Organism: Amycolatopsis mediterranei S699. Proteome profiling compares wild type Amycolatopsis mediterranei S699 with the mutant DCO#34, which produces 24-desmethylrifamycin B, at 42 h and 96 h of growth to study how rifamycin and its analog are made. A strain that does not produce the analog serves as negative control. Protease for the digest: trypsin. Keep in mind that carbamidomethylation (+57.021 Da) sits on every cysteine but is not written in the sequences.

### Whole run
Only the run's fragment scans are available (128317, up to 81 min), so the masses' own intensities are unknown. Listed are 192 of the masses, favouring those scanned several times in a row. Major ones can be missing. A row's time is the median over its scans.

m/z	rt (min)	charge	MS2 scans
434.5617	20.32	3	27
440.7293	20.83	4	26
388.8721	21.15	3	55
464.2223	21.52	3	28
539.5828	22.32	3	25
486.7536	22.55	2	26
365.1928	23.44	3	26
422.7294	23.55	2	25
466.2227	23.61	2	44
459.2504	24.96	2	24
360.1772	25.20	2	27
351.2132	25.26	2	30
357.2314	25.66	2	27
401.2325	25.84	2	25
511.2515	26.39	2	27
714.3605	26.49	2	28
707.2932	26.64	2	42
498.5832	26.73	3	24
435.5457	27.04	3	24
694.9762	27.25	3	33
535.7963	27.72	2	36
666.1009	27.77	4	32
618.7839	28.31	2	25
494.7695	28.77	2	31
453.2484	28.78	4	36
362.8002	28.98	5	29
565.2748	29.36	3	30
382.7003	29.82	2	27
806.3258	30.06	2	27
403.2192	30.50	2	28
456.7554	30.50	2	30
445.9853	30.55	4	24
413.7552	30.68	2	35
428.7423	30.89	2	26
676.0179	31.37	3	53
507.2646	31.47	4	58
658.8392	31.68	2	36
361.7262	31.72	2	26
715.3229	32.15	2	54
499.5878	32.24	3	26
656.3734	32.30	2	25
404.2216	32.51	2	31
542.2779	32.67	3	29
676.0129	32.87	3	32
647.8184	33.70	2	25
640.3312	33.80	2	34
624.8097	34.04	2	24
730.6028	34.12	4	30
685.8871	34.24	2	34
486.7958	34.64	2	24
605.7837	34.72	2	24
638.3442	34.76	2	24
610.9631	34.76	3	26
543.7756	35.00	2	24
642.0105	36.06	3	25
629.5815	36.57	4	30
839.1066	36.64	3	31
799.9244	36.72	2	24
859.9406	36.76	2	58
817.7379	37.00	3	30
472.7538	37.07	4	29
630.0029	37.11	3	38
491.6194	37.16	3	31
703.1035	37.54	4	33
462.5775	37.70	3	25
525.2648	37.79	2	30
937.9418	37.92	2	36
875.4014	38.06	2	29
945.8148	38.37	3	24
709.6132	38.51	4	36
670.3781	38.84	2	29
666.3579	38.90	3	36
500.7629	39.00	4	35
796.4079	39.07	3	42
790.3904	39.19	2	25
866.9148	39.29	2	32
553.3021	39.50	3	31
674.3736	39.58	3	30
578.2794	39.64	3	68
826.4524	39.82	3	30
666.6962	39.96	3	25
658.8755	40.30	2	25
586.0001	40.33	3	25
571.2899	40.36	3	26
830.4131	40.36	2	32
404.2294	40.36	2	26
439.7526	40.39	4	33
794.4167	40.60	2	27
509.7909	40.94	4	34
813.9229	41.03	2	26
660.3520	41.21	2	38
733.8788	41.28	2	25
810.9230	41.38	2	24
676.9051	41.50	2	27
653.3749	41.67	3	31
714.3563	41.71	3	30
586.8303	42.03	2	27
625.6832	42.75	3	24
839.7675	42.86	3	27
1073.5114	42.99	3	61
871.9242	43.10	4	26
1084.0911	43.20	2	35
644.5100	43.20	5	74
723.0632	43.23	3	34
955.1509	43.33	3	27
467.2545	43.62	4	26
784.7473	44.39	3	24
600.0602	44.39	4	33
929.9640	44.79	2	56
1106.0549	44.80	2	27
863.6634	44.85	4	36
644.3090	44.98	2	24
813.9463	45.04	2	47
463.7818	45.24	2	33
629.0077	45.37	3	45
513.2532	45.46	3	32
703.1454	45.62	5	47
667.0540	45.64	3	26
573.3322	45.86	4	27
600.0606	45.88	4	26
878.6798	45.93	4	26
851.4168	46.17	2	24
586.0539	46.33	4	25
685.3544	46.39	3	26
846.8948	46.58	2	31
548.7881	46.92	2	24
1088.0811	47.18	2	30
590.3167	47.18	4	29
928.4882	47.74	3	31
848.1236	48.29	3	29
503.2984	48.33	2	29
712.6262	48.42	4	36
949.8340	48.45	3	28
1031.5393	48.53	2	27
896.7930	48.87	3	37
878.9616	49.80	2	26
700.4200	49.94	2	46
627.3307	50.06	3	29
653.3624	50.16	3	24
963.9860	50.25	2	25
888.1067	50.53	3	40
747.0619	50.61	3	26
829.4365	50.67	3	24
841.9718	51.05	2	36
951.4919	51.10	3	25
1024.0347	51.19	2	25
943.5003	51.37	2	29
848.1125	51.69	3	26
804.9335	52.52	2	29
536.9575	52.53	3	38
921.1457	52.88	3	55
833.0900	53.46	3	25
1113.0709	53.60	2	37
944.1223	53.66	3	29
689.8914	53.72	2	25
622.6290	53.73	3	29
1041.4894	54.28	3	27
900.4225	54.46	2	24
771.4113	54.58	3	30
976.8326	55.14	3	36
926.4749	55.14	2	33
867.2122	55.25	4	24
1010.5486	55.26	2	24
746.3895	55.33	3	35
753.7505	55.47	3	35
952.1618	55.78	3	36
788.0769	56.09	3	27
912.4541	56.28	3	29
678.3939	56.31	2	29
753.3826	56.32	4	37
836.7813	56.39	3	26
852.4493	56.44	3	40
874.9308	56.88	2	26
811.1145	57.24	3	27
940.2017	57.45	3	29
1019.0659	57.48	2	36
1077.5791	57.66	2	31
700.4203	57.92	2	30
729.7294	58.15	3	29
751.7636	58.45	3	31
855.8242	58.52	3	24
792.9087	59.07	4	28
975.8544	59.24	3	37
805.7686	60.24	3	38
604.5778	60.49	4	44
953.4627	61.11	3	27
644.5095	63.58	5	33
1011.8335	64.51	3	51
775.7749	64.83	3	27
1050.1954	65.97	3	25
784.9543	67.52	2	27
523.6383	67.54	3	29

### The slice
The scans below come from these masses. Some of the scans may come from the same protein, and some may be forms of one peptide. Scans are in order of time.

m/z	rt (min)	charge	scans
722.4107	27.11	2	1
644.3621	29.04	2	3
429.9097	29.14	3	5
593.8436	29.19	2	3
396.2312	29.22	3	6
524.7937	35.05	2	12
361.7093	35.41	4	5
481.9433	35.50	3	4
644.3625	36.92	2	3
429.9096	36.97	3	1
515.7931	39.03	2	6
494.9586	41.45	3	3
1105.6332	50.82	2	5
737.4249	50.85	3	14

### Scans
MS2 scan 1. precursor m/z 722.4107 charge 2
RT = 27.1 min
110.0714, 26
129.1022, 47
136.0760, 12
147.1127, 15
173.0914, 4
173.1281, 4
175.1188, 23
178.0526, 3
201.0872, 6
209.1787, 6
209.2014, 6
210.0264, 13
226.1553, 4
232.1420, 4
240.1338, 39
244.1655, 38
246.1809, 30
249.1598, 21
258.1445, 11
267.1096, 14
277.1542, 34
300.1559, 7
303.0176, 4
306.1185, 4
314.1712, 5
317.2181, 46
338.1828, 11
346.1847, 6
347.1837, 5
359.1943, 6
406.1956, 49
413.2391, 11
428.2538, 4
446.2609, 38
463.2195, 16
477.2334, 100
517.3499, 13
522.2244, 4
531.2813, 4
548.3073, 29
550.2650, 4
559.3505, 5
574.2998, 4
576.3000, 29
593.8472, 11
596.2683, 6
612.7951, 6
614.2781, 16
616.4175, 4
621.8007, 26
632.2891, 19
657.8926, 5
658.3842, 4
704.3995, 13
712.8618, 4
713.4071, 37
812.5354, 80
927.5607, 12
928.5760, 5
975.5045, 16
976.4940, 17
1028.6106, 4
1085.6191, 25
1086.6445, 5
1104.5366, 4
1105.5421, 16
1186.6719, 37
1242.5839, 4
Ions assigned: y1 +R = 175.1188, y4 +TLK = 517.3499, y5 +V = 616.4175, y7 +PV = 812.5354, y8 +D = 927.5607, y9 +T = 1028.6106, y10 +G = 1085.6191, y11 +T = 1186.6719, y11^2 = 593.8472, y12^2 +K = 657.8926, b2 +EK = 258.1445, b3 +T = 359.1943, b6 +GTD = 632.2891, b2-18 = 240.1338, b6-18 = 614.2781, b8-17^2 = 406.1956, precursor-18^2 = 713.4071
Candidate: EKTGTDPVVTLKR
Confidence in the match: very strong, 99%

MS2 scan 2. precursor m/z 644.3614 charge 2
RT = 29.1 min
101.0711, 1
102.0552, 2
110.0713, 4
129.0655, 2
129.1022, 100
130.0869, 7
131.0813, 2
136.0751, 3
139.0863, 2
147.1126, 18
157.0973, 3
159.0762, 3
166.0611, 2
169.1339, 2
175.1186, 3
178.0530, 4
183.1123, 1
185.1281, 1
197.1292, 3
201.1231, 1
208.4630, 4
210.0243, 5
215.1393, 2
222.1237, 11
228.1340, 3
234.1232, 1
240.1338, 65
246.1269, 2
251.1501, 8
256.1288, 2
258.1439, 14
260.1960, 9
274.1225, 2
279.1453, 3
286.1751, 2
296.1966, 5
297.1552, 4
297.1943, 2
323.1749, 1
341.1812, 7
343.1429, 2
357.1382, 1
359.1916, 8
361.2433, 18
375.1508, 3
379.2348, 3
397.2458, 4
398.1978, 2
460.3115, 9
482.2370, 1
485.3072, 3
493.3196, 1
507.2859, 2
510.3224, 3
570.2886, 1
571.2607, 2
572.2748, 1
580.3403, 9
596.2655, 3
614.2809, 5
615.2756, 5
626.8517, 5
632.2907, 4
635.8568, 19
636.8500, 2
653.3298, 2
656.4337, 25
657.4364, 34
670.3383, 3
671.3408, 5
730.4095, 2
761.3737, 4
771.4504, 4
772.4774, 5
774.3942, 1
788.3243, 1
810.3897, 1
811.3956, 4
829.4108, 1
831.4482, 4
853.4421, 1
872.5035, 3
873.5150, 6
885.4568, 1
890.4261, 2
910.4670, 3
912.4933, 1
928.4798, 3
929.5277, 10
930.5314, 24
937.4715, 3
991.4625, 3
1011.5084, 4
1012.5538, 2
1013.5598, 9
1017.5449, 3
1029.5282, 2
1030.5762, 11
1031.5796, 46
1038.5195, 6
Compared with scan 1, the neutral mass is about 156.10 Da lighter. The peaks in common include that scan's b2, b3 and b6. Shifted by that mass: scan 1's y4 to 361.2433 (y3 here), y5 to 460.3115 (y4 here), y7 to 656.4337 (y6 here), y9 to 872.5035 (y8 here), y10 to 929.5277 (y9 here).
Ions assigned: y1 +K = 147.1126, y2 +L = 260.1960, y3 +T = 361.2433, y4 +V = 460.3115, y6 +PV = 656.4337, y8 +TD = 872.5035, y9 +G = 929.5277, y10 +T = 1030.5762, b2 +EK = 258.1439, b3 +T = 359.1916, b6 +GTD = 632.2907, y1-18 = 129.1022, y1-17 = 130.0869, y9-17 = 912.4933, b2-18 = 240.1338, b3-18 = 341.1812, b4-18 = 398.1978, b6-18 = 614.2809, b8-18 = 810.3897, a1 = 102.0552, internal PVV = 296.1966, internal TGTD = 375.1508, internal PVVT = 397.2458
Candidate: EKTGTDPVVTLK
Confidence in the match: very strong, 99%

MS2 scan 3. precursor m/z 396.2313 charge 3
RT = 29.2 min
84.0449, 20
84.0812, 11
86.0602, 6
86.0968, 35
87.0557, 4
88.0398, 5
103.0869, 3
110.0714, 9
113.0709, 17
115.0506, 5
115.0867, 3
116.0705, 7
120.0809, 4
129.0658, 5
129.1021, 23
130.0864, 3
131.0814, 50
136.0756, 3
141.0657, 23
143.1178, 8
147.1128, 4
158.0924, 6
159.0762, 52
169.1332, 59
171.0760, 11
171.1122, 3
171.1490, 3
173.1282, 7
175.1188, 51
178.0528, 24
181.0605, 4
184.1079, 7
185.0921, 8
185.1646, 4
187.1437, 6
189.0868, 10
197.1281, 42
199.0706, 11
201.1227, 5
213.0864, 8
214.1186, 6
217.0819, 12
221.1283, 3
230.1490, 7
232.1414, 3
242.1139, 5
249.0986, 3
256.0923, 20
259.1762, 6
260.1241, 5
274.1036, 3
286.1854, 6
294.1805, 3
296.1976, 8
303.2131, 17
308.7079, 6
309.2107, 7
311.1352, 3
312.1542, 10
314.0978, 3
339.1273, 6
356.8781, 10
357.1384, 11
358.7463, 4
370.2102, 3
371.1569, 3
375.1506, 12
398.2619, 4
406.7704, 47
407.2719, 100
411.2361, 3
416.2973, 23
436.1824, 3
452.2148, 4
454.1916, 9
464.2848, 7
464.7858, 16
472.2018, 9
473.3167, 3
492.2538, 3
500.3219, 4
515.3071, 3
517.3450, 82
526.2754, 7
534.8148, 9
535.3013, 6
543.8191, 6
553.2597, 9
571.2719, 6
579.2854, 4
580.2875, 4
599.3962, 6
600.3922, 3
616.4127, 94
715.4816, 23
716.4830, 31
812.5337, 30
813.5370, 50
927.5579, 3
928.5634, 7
Against scan 1, this peptide measures about 257.13 Da lighter. Recurring here: that scan's y1, y4, y5, y7 and y8. Moved by the same mass: scan 1's b6 to 375.1506 (b4 here).
Ions assigned: y1 +R = 175.1188, y2 +K = 303.2131, y3 +L = 416.2973, y4 +T = 517.3450, y4^2 = 259.1762, y5 +V = 616.4127, y5^2 = 308.7079, y6 +V = 715.4816, y7 +P = 812.5337, y7^2 = 406.7704, y8 +D = 927.5579, y8^2 = 464.2848, b2 +TG = 159.0762, b3 +T = 260.1241, b4 +D = 375.1506, b5 +P = 472.2018, b6 +V = 571.2719, y1-17 = 158.0924, y2-17 = 286.1854, y4-17 = 500.3219, y7-17^2 = 398.2619, b2-18 = 141.0657, b3-18 = 242.1139, b4-18 = 357.1384, b5-18 = 454.1916, b6-18 = 553.2597, a2 = 131.0814, internal PV-28 = 169.1332, internal VT-28 = 173.1282, internal DP-28 = 185.0921, internal TD-28 = 189.0868, internal PV = 197.1281, internal TD-18 = 199.0706, internal VT = 201.1227, internal DP = 213.0864, internal TD = 217.0819, internal GTD-18 = 256.0923, internal GTD = 274.1036, internal PVV = 296.1976, internal DPV = 312.1542, internal GTDP = 371.1569, imm(K-17) = 84.0812, imm(L/I) = 86.0968, imm(D) = 88.0398
Candidate: TGTDPVVTLKR
Confidence in the match: very strong, 99%

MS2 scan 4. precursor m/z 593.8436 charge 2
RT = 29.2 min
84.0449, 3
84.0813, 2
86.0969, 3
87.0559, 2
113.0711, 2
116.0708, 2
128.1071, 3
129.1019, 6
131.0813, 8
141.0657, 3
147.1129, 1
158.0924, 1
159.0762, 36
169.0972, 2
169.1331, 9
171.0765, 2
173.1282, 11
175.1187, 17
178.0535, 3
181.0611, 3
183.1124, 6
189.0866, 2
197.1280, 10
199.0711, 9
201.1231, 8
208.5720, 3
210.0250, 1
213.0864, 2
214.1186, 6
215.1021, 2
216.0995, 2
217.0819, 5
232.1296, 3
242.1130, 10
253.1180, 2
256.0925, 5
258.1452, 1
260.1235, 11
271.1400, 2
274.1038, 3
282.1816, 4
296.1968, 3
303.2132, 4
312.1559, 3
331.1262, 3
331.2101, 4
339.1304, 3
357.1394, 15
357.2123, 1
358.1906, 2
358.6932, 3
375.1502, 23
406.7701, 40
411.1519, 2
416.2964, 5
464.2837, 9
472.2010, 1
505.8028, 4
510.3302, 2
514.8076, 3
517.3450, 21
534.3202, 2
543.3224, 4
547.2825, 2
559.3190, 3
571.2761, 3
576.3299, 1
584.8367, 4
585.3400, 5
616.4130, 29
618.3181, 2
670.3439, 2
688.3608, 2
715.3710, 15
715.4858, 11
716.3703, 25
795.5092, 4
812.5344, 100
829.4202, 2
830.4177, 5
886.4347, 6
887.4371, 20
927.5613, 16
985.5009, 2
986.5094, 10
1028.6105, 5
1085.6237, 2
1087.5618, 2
The same neutral mass as scan 3, in a different charge state and at about the same time. The peaks in common include scan 3's y3, y4, y5, y6, y7, y7^2, y8 and y8^2.
Ions assigned: y1 +R = 175.1187, y2 +K = 303.2132, y3 +L = 416.2964, y4 +T = 517.3450, y5 +V = 616.4130, y6 +V = 715.4858, y7 +P = 812.5344, y7^2 = 406.7701, y8 +D = 927.5613, y8^2 = 464.2837, y9 +T = 1028.6105, y9^2 = 514.8076, y10 +G = 1085.6237, y10^2 = 543.3224, b2 +TG = 159.0762, b3 +T = 260.1235, b4 +D = 375.1502, b5 +P = 472.2010, b6 +V = 571.2761, b7 +V = 670.3439, y1-17 = 158.0924, y7-17 = 795.5092, y9-18^2 = 505.8028, b2-18 = 141.0657, b3-18 = 242.1130, b4-18 = 357.1394, a2 = 131.0813, a3 = 232.1296, precursor-18^2 = 584.8367, internal PV-28 = 169.1331, internal TD-28 = 189.0866, internal PV = 197.1280, internal TD-18 = 199.0711, internal DP = 213.0864, internal TD = 217.0819, internal GTD-18 = 256.0925, internal GTD = 274.1038, internal PVV = 296.1968, internal DPV = 312.1559, internal PVVTL = 510.3302, imm(K-17) = 84.0813, imm(L/I) = 86.0969, precursor-18^2 isotope = 585.3400
Candidate: TGTDPVVTLKR
Confidence in the match: very strong, 99%
Looks chimeric with: VTVGNPASEGVR (2+, m/z 593.31): b2 = 201.1231, y3 = 331.2101, b4 = 357.2123, y5 = 547.2825, y6 = 618.3181, y7 = 715.3710, y8 = 829.4202, y9 = 886.4347, y10 = 985.5009

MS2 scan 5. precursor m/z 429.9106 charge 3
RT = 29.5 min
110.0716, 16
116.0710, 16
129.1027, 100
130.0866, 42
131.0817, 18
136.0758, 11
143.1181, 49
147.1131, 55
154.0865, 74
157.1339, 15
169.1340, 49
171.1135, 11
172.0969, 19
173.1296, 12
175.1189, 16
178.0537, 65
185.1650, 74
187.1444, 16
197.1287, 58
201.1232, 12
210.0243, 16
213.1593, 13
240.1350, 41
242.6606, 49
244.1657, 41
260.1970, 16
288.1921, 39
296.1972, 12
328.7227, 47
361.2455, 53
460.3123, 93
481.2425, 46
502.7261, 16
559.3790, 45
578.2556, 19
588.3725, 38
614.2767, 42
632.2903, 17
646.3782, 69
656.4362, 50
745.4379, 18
The same neutral mass as scan 2, at another charge and at about the same time. Shared peaks include that scan's b6, y1, y2, y3, y4 and y6.
Ions assigned: y1 +K = 147.1131, y2 +L = 260.1970, y3 +T = 361.2455, y4 +V = 460.3123, y5 +V = 559.3790, y6 +P = 656.4362, y6^2 = 328.7227, b6 = 632.2903, y1-18 = 129.1027, y1-17 = 130.0866, b2-18 = 240.1350, b6-18 = 614.2767, internal PVV = 296.1972
Candidate: EKTGTDPVVTLK
Confidence in the match: very strong, 99%

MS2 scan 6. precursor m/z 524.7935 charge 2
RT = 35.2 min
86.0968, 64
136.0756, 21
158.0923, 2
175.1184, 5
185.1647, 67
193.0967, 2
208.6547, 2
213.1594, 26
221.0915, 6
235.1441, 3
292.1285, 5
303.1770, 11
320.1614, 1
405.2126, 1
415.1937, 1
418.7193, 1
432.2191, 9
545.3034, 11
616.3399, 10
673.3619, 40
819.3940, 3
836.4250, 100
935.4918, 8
Ions assigned: y1 +R = 175.1184, y3 +GA = 303.1770, y4 +E = 432.2191, y5 +L = 545.3034, y6 +A = 616.3399, y7 +G = 673.3619, y8 +Y = 836.4250, y8^2 = 418.7193, y9 +V = 935.4918, b2 +IV = 213.1594, y1-17 = 158.0923, y4-17 = 415.1937, y8-17 = 819.3940, a2 = 185.1647, internal YG-28 = 193.0967, internal YG = 221.0915, internal YGA = 292.1285, internal VYG = 320.1614, internal YGAL = 405.2126, imm(L/I) = 86.0968, imm(Y) = 136.0756
Candidate: IVYGALEGAR
Confidence in the match: very strong, 99%

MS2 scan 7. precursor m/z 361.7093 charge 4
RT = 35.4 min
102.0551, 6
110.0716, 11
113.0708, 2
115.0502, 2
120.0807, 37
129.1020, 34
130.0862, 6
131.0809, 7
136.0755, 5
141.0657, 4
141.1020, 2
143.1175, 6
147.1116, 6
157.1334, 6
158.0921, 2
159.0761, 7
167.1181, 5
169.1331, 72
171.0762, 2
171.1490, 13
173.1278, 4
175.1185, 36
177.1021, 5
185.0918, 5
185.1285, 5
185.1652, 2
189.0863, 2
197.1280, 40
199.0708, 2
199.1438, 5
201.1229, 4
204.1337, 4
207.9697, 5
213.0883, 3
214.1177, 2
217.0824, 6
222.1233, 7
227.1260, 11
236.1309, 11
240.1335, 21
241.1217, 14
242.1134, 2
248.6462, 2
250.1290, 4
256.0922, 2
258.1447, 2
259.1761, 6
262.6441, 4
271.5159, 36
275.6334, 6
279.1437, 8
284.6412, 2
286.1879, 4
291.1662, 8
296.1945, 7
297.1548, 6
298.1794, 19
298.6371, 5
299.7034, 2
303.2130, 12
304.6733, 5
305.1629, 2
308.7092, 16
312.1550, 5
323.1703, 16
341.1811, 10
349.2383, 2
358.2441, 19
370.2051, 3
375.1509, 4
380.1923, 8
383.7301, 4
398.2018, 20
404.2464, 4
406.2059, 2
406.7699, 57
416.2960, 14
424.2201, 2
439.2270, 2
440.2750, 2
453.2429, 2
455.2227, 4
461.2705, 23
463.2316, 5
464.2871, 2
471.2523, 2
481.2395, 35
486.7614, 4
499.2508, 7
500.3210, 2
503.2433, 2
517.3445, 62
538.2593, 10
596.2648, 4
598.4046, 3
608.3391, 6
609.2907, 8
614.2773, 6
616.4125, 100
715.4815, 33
Same neutral mass as scan 1, in a different charge state, but 8 min later. Shared peaks include that scan's b2, y1, y4 and y5.
Ions assigned: y1 +R = 175.1185, y2 +K = 303.2130, y3 +L = 416.2960, y4 +T = 517.3445, y4^2 = 259.1761, y5 +V = 616.4125, y5^2 = 308.7092, y6 +V = 715.4815, y6^2 = 358.2441, y7^2 +P = 406.7699, y7^3 = 271.5159, y8^2 +D = 464.2871, b2 +EK = 258.1447, y1-17 = 158.0921, y2-17 = 286.1879, y4-17 = 500.3210, y5-18 = 598.4046, y5-18^2 = 299.7034, y6-18^2 = 349.2383, b2-18 = 240.1335, b3-18 = 341.1811, b4-18 = 398.2018, b5-18 = 499.2508, b5-18^2 = 250.1290, b6-18 = 614.2773, a1 = 102.0551, internal TG-28 = 131.0809, internal TG-18 = 141.0657, internal TG = 159.0761, internal PV-28 = 169.1331, internal VV-28 = 171.1490, internal VT-28 = 173.1278, internal DP-28 = 185.0918, internal TD-28 = 189.0863, internal PV = 197.1280, internal TD-18 = 199.0708, internal VV = 199.1438, internal VT = 201.1229, internal DP = 213.0883, internal TD = 217.0824, internal PVV = 296.1945, internal DPV = 312.1550, internal TGTD = 375.1509
Candidate: EKTGTDPVVTLKR
Confidence in the match: very strong, 99%

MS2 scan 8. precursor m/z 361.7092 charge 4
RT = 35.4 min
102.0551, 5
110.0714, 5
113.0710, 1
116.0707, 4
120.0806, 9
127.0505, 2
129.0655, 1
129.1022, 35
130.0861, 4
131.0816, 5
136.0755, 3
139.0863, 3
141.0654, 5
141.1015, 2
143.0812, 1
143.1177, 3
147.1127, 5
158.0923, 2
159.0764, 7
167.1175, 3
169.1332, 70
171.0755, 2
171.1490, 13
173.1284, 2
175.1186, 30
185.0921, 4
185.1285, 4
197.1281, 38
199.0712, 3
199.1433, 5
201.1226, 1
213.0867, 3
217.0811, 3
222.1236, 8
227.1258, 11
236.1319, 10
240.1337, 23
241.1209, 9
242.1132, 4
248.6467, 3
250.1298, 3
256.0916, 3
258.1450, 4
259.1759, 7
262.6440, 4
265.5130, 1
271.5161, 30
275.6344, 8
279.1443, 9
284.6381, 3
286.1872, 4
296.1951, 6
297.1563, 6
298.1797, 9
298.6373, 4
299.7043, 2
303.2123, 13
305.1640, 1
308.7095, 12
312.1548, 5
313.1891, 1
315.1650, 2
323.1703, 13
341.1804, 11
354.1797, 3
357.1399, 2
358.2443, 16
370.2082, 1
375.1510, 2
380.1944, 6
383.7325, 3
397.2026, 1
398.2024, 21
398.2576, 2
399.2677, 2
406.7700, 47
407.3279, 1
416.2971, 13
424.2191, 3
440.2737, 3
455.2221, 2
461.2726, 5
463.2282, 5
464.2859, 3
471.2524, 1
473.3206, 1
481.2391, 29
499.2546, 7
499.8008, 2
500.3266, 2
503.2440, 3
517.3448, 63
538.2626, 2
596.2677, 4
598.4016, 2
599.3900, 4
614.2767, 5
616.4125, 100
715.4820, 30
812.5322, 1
Same precursor as scan 7 and at about the same time. Shared peaks include that scan's y4^2, y5, y5^2, y6, y6^2, y7^2, y7^3 and y8^2.
Ions assigned: y1 +R = 175.1186, y2 +K = 303.2123, y3 +L = 416.2971, y4 +T = 517.3448, y4^2 = 259.1759, y5 +V = 616.4125, y5^2 = 308.7095, y6 +V = 715.4820, y6^2 = 358.2443, y7 +P = 812.5322, y7^2 = 406.7700, y7^3 = 271.5161, y8^2 +D = 464.2859, b2 +EK = 258.1450, y1-17 = 158.0923, y2-17 = 286.1872, y3-17 = 399.2677, y5-18 = 598.4016, y5-17 = 599.3900, y5-18^2 = 299.7043, y7-17^2 = 398.2576, b2-18 = 240.1337, b2-17 = 241.1209, b3-18 = 341.1804, b4-18 = 398.2024, b5-18 = 499.2546, b5-18^2 = 250.1298, b6-18 = 614.2767, a1 = 102.0551, internal TG-28 = 131.0816, internal TG-18 = 141.0654, internal TG = 159.0764, internal PV-28 = 169.1332, internal VV-28 = 171.1490, internal VT-28 = 173.1284, internal DP-28 = 185.0921, internal PV = 197.1281, internal TD-18 = 199.0712, internal VV = 199.1433, internal VT = 201.1226, internal DP = 213.0867, internal TD = 217.0811, internal PVV = 296.1951, internal DPV = 312.1548, internal TGTD = 375.1510
Candidate: EKTGTDPVVTLKR
Confidence in the match: very strong, 99%

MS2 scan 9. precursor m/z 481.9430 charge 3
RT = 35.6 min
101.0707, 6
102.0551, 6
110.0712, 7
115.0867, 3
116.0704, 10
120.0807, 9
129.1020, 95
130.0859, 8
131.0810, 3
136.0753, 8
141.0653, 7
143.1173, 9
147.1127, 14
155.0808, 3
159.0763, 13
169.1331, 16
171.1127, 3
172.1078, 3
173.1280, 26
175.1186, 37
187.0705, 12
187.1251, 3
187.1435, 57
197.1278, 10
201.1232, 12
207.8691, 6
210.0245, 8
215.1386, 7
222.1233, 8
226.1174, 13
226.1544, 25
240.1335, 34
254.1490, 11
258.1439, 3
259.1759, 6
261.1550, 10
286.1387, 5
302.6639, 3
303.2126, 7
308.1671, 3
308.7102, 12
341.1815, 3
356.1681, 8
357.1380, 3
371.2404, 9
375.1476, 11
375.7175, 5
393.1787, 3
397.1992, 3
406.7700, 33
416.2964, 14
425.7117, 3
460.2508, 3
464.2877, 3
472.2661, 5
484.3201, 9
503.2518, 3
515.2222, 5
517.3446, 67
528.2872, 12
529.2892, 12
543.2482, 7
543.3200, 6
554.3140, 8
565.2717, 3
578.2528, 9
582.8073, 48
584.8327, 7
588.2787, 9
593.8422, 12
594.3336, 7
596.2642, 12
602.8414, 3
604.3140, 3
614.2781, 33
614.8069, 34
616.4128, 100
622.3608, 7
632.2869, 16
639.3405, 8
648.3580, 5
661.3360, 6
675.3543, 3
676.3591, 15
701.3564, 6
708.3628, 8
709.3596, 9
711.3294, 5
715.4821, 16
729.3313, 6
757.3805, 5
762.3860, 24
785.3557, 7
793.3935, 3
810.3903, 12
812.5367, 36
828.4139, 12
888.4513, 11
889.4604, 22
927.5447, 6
Same neutral mass as scan 1, in a different charge state, but 8 min later. The peaks in common include that scan's b2, b6, y1, y4, y5, y7 and y11^2.
Ions assigned: y1 +R = 175.1186, y2 +K = 303.2126, y3 +L = 416.2964, y4 +T = 517.3446, y4^2 = 259.1759, y5 +V = 616.4128, y5^2 = 308.7102, y6 +V = 715.4821, y7 +P = 812.5367, y7^2 = 406.7700, y8^2 +D = 464.2877, y10^2 +GT = 543.3200, y11^2 +T = 593.8422, b2 +EK = 258.1439, b6 = 632.2869, b7 +P = 729.3313, b8 +V = 828.4139, y11-18^2 = 584.8327, b2-18 = 240.1335, b3-18 = 341.1815, b6-18 = 614.2781, b7-18 = 711.3294, b7-18^2 = 356.1681, b8-18 = 810.3903, a1 = 102.0551, internal TGTD = 375.1476
Candidate: EKTGTDPVVTLKR
Confidence in the match: very strong, 99%

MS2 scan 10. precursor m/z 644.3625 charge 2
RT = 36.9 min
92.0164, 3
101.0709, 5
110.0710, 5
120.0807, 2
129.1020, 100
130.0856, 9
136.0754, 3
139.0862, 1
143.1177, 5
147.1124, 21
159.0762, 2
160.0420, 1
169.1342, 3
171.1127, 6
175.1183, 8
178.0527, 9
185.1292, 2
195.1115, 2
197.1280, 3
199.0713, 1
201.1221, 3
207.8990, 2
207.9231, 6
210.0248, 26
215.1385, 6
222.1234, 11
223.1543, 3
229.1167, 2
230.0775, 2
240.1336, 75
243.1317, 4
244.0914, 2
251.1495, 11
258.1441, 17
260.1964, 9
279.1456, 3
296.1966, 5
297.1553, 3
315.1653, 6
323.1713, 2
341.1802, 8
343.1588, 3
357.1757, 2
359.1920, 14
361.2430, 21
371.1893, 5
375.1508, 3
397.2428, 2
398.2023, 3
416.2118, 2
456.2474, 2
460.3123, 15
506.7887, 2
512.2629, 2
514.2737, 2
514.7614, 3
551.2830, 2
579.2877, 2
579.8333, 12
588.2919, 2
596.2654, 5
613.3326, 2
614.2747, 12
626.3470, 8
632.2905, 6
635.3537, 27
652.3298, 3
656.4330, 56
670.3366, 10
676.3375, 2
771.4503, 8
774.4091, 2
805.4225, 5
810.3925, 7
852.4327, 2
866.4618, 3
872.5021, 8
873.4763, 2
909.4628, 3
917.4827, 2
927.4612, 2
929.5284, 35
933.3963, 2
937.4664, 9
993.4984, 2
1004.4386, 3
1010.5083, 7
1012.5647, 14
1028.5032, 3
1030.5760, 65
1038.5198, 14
The same neutral mass as scan 5, in a different charge state, but 7 min later. The peaks in common include scan 5's b6, y1, y2, y3, y4 and y6.
Ions assigned: y1 +K = 147.1124, y2 +L = 260.1964, y3 +T = 361.2430, y4 +V = 460.3123, y6 +PV = 656.4330, y8 +TD = 872.5021, y9 +G = 929.5284, y10 +T = 1030.5760, y11^2 +K = 579.8333, b2 +EK = 258.1441, b3 +T = 359.1920, b4 +G = 416.2118, b6 +TD = 632.2905, b10^2 = 514.7614, y1-18 = 129.1020, y1-17 = 130.0856, y10-18 = 1012.5647, y10-18^2 = 506.7887, b2-18 = 240.1336, b3-18 = 341.1802, b4-18 = 398.2023, b6-18 = 614.2747, b8-18 = 810.3925, b9-18 = 909.4628, b10-18 = 1010.5083, precursor-18^2 = 635.3537, internal TG = 159.0762, internal PV-28 = 169.1342, internal PV = 197.1280, internal VT = 201.1221, internal TL = 215.1385, internal PVV = 296.1966, internal TGTD = 375.1508, internal PVVT = 397.2428
Candidate: EKTGTDPVVTLK
Confidence in the match: very strong, 99%

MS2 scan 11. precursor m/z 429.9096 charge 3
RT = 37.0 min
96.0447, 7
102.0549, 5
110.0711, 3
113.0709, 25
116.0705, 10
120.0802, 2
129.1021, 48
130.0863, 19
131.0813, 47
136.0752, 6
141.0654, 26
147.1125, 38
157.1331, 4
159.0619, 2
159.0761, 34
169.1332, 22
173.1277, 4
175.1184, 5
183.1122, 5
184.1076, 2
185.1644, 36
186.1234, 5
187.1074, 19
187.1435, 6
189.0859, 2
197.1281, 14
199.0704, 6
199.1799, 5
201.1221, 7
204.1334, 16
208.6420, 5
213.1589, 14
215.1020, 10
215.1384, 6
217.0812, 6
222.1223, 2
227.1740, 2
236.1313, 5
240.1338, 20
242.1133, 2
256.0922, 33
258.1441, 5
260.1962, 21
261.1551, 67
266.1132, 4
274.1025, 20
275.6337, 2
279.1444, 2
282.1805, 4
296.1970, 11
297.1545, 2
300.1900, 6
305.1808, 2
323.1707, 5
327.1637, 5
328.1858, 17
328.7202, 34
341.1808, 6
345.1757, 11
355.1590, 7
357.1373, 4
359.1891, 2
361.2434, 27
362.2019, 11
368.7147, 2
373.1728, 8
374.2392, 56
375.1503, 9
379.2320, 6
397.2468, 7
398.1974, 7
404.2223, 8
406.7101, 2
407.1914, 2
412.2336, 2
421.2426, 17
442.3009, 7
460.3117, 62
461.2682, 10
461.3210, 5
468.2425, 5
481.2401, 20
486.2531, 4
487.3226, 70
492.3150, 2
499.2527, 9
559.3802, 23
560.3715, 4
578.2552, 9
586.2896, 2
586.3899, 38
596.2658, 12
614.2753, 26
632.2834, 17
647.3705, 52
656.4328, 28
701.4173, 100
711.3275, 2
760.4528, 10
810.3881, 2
The same neutral mass as scan 2, at another charge, but 8 min later. Recurring here: that scan's b2, b3, b6, y1, y2, y3, y4 and y6.
Ions assigned: y1 +K = 147.1125, y2 +L = 260.1962, y3 +T = 361.2434, y4 +V = 460.3117, y5 +V = 559.3802, y6 +P = 656.4328, y6^2 = 328.7202, b2 +EK = 258.1441, b3 +T = 359.1891, b6 +GTD = 632.2834, y1-18 = 129.1021, y1-17 = 130.0863, y4-18 = 442.3009, b2-18 = 240.1338, b3-18 = 341.1808, b5-18 = 499.2527, b6-18 = 614.2753, b7-18 = 711.3275, a1 = 102.0549, internal VVT-18 = 282.1805, internal PVV = 296.1970, internal VVT = 300.1900, internal TGTD = 375.1503, internal PVVT = 397.2468
Candidate: EKTGTDPVVTLK
Confidence in the match: very strong, 99%
Looks chimeric with: GTDVLIGGK (2+, m/z 430.25): b2 = 159.0761, y2 = 204.1334, y3 = 261.1551, b3 = 274.1025, b4 = 373.1728, y4 = 374.2392, b5 = 486.2531, y5 = 487.3226, y6 = 586.3899, y7 = 701.4173

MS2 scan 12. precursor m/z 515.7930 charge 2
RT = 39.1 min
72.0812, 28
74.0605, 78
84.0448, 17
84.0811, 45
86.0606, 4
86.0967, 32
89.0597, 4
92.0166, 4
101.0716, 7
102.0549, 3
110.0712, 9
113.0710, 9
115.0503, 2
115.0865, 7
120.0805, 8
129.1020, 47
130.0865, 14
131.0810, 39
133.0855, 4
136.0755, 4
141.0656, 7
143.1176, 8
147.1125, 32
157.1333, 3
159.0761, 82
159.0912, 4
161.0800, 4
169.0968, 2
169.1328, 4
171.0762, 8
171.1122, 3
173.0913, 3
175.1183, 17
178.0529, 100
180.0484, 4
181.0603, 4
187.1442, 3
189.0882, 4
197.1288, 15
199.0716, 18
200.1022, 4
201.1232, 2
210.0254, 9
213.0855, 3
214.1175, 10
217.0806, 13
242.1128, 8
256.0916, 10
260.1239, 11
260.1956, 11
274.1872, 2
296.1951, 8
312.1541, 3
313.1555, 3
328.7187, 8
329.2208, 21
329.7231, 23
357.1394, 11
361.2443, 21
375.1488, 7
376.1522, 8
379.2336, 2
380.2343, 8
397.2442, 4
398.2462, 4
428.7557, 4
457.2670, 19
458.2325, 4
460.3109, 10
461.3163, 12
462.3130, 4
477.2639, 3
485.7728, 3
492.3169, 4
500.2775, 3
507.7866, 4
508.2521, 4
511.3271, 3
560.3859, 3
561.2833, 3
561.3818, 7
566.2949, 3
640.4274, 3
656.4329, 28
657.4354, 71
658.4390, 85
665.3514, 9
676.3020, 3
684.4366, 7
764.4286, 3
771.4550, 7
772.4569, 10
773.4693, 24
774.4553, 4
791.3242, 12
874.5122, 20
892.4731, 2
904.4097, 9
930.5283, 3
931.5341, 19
Relative to scan 3, the neutral mass is about 156.10 Da lighter. The peaks in common include that scan's b2, b3 and b4. Moved by the same mass: scan 3's y2 to 147.1125 (y1 here), y3 to 260.1956 (y2 here), y4 to 361.2443 (y3 here), y5 to 460.3109 (y4 here), y7 to 656.4329 (y6 here).
Ions assigned: y1 +K = 147.1125, y2 +L = 260.1956, y3 +T = 361.2443, y4 +V = 460.3109, y6 +PV = 656.4329, y6^2 = 328.7187, y7 +D = 771.4550, b2 +TG = 159.0761, b3 +T = 260.1239, b4 +D = 375.1488, y1-18 = 129.1020, y1-17 = 130.0865, b2-18 = 141.0656, b3-18 = 242.1128, b4-18 = 357.1394, a1 = 74.0605, a2 = 131.0810, internal PVV = 296.1951, internal DPV = 312.1541, internal PVVT = 397.2442, imm(V) = 72.0812, imm(K-17) = 84.0811, imm(L/I) = 86.0967
Candidate: TGTDPVVTLK
Confidence in the match: very strong, 99%

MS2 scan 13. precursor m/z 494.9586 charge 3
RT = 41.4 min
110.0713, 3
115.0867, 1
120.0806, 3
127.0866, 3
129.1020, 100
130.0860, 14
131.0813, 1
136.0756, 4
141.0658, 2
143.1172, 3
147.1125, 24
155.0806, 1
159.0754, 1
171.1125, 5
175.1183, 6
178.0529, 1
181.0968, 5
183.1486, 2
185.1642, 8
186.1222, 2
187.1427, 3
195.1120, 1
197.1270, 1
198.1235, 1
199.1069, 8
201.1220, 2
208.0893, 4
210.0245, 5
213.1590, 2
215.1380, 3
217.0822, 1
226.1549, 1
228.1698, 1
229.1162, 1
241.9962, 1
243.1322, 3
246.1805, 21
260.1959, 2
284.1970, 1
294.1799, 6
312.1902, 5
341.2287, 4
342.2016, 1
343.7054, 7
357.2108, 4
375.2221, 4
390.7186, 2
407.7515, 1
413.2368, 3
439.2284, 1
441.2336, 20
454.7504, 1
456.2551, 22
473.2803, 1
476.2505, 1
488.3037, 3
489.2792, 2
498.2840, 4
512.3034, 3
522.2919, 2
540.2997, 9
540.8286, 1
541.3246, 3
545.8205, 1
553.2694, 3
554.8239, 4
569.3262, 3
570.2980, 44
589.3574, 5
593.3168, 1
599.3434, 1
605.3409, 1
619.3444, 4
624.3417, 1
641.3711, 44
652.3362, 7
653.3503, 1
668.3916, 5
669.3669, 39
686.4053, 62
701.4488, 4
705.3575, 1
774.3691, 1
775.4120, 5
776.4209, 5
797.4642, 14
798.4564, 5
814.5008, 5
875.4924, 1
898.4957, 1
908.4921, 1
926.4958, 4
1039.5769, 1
Ions assigned: y1 +K = 147.1125, y2 +V = 246.1805, y3 +E = 375.2221, y4 +I = 488.3037, y5 +T = 589.3574, y6 +P = 686.4053, y6^2 = 343.7054, y7 +K = 814.5008, y7^2 = 407.7515, b3 +RAL = 341.2287, b4 +D = 456.2551, b5 +N = 570.2980, b6 +V = 669.3669, b7 +K = 797.4642, b9^2 +PT = 498.2840, b10^2 +I = 554.8239, b11^2 +E = 619.3444, y1-18 = 129.1020, y1-17 = 130.0860, y2-18 = 228.1698, y3-18 = 357.2108, y6-18 = 668.3916, b4-17 = 439.2284, b5-17 = 553.2694, b6-17 = 652.3362, b7-17^2 = 390.7186, b10-18^2 = 545.8205, a6 = 641.3711, precursor-17^3 = 489.2792, internal PT-28 = 171.1125, internal PT-18 = 181.0968, internal TI-28 = 187.1427, internal TI-18 = 197.1270, internal PT = 199.1069, internal LD-28 = 201.1220, internal TI = 215.1380, internal KP = 226.1549, internal LD = 229.1162, internal IE = 243.1322, internal PTI-18 = 294.1799, internal PTI = 312.1902, internal IEV = 342.2016, internal PTIE = 441.2336, internal PTIEV = 540.2997
Candidate: RALDNVKPTIEVK
Confidence in the match: very strong, 99%

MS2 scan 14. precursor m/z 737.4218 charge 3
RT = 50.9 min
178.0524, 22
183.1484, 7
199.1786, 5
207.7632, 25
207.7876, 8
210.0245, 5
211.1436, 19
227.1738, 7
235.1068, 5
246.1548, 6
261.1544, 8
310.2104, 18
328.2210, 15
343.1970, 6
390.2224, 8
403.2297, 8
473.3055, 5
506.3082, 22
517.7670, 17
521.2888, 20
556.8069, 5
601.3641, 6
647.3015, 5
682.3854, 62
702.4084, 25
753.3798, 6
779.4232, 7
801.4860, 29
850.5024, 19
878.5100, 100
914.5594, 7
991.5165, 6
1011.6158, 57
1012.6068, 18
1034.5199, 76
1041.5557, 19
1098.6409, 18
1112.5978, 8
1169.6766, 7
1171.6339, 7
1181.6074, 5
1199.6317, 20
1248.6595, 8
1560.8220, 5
Ions assigned: y2 +NK = 261.1544, y4 +LV = 473.3055, y5 +Q = 601.3641, y6 +T = 702.4084, y7 +V = 801.4860, y8 +L = 914.5594, y9 +P = 1011.6158, y9^2 = 506.3082, y10 +S = 1098.6409, y11 +A = 1169.6766, b6 = 682.3854, b7 +P = 779.4232, b7^2 = 390.2224, b8 +V = 878.5100, b9 +Y = 1041.5557, b9^2 = 521.2888, b10 +A = 1112.5978, b10^2 = 556.8069, b11 +S = 1199.6317, y3-17 = 343.1970, b11-18 = 1181.6074, a11 = 1171.6339, internal PL-28 = 183.1484, internal LI-28 = 199.1786, internal PL = 211.1436, internal LI = 227.1738, internal YA = 235.1068, internal PLV = 310.2104
Candidate: RPLISDPVYASPLVTQLVNK
Confidence in the match: very strong, 99%

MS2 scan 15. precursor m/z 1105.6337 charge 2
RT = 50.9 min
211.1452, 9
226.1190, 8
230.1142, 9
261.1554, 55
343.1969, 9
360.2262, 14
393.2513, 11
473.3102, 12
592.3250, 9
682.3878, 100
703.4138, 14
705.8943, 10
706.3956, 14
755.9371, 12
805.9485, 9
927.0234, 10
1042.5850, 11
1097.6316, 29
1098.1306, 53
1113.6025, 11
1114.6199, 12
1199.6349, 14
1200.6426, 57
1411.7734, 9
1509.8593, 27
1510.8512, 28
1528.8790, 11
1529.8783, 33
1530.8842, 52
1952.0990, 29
Same neutral mass as scan 14, at another charge and at about the same time. Shared peaks include that scan's b6, b11, y2 and y4.
Ions assigned: y2 +NK = 261.1554, y3 +V = 360.2262, y4 +L = 473.3102, y14 = 1528.8790, b6 = 682.3878, b11 = 1199.6349, y3-17 = 343.1969, y14-18 = 1510.8512, y14-18^2 = 755.9371
Candidate: RPLISDPVYASPLVTQLVNK
Confidence in the match: strong, 90%

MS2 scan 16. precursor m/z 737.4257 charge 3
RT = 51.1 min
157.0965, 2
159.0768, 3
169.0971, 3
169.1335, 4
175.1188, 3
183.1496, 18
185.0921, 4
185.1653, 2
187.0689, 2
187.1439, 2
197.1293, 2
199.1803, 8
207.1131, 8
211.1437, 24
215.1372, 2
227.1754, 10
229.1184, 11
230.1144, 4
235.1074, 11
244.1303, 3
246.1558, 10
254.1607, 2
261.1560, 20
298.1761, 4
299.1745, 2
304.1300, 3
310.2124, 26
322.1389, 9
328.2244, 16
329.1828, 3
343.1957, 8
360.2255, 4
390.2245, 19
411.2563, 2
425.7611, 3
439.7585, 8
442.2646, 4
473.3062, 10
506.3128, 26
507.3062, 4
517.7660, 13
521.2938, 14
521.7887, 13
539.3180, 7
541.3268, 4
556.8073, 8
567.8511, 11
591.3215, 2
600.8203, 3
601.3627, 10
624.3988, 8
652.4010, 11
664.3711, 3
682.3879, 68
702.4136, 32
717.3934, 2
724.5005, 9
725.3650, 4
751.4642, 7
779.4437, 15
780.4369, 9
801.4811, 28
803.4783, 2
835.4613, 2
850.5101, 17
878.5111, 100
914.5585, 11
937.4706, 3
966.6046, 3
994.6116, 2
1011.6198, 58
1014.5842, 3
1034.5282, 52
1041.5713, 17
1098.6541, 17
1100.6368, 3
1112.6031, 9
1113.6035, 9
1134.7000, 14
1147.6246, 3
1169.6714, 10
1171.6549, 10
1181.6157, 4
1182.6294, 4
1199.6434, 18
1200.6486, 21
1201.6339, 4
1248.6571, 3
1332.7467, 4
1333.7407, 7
The same neutral mass as scan 15, at another charge and at about the same time. The peaks in common include that scan's b6, b11, y2, y3 and y4.
Ions assigned: y2 +NK = 261.1560, y3 +V = 360.2255, y4 +L = 473.3062, y5 +Q = 601.3627, y6 +T = 702.4136, y7 +V = 801.4811, y8 +L = 914.5585, y9 +P = 1011.6198, y9^2 = 506.3128, y10 +S = 1098.6541, y11 +A = 1169.6714, y12 +Y = 1332.7467, b2 +RP = 254.1607, b6 = 682.3879, b7 +P = 779.4437, b7^2 = 390.2245, b8 +V = 878.5111, b8^2 = 439.7585, b9 +Y = 1041.5713, b9^2 = 521.2938, b10 +A = 1112.6031, b10^2 = 556.8073, b11 +S = 1199.6434, y2-17 = 244.1303, y3-17 = 343.1957, b3-18^2 = 175.1188, b6-18 = 664.3711, b11-18 = 1181.6157, b11-17 = 1182.6294, b11-18^2 = 591.3215, a8 = 850.5101, internal SP-28 = 157.0965, internal AS = 159.0768, internal PV-28 = 169.1335, internal PL-28 = 183.1496, internal SP = 185.0921, internal PV = 197.1293, internal LI-28 = 199.1803, internal YA-28 = 207.1131, internal PL = 211.1437, internal LI = 227.1754, internal TQ = 230.1144, internal YA = 235.1074, internal SPL = 298.1761, internal YAS-18 = 304.1300, internal PLV = 310.2124, internal YAS = 322.1389, internal VTQ = 329.1828, internal PLIS = 411.2563, internal LVTQ = 442.2646, internal PLVTQ = 539.3180, internal PLVTQL = 652.4010, b10 isotope = 1113.6035, b11 isotope = 1200.6486
Candidate: RPLISDPVYASPLVTQLVNK
Confidence in the match: very strong, 99%

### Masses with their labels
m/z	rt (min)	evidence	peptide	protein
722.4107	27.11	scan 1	EKTGTDPVVTLKR	rpsG
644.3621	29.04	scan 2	EKTGTDPVVTLK	rpsG
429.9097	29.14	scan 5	EKTGTDPVVTLK	rpsG
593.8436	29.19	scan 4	TGTDPVVTLKR	rpsG
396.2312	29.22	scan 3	TGTDPVVTLKR	rpsG
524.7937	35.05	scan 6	IVYGALEGAR	rpsG
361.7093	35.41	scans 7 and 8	EKTGTDPVVTLKR	rpsG
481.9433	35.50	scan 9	EKTGTDPVVTLKR	rpsG
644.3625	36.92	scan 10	EKTGTDPVVTLK	rpsG
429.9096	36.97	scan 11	EKTGTDPVVTLK	rpsG
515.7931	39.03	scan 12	TGTDPVVTLK	rpsG
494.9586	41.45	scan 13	RALDNVKPTIEVK	rpsG
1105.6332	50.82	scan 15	RPLISDPVYASPLVTQLVNK	rpsG
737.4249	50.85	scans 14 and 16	RPLISDPVYASPLVTQLVNK	rpsG

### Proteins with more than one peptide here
- Scans 1, 2, 3, 4, 5, 6, 7, 8, 9, 10, 11, 12, 13, 14, 15 and 16: 7 peptides of Small ribosomal subunit protein uS7 (rpsG, A0A9R0U656). These scans cover residues 10-29 and 42-76 of its 156 residues.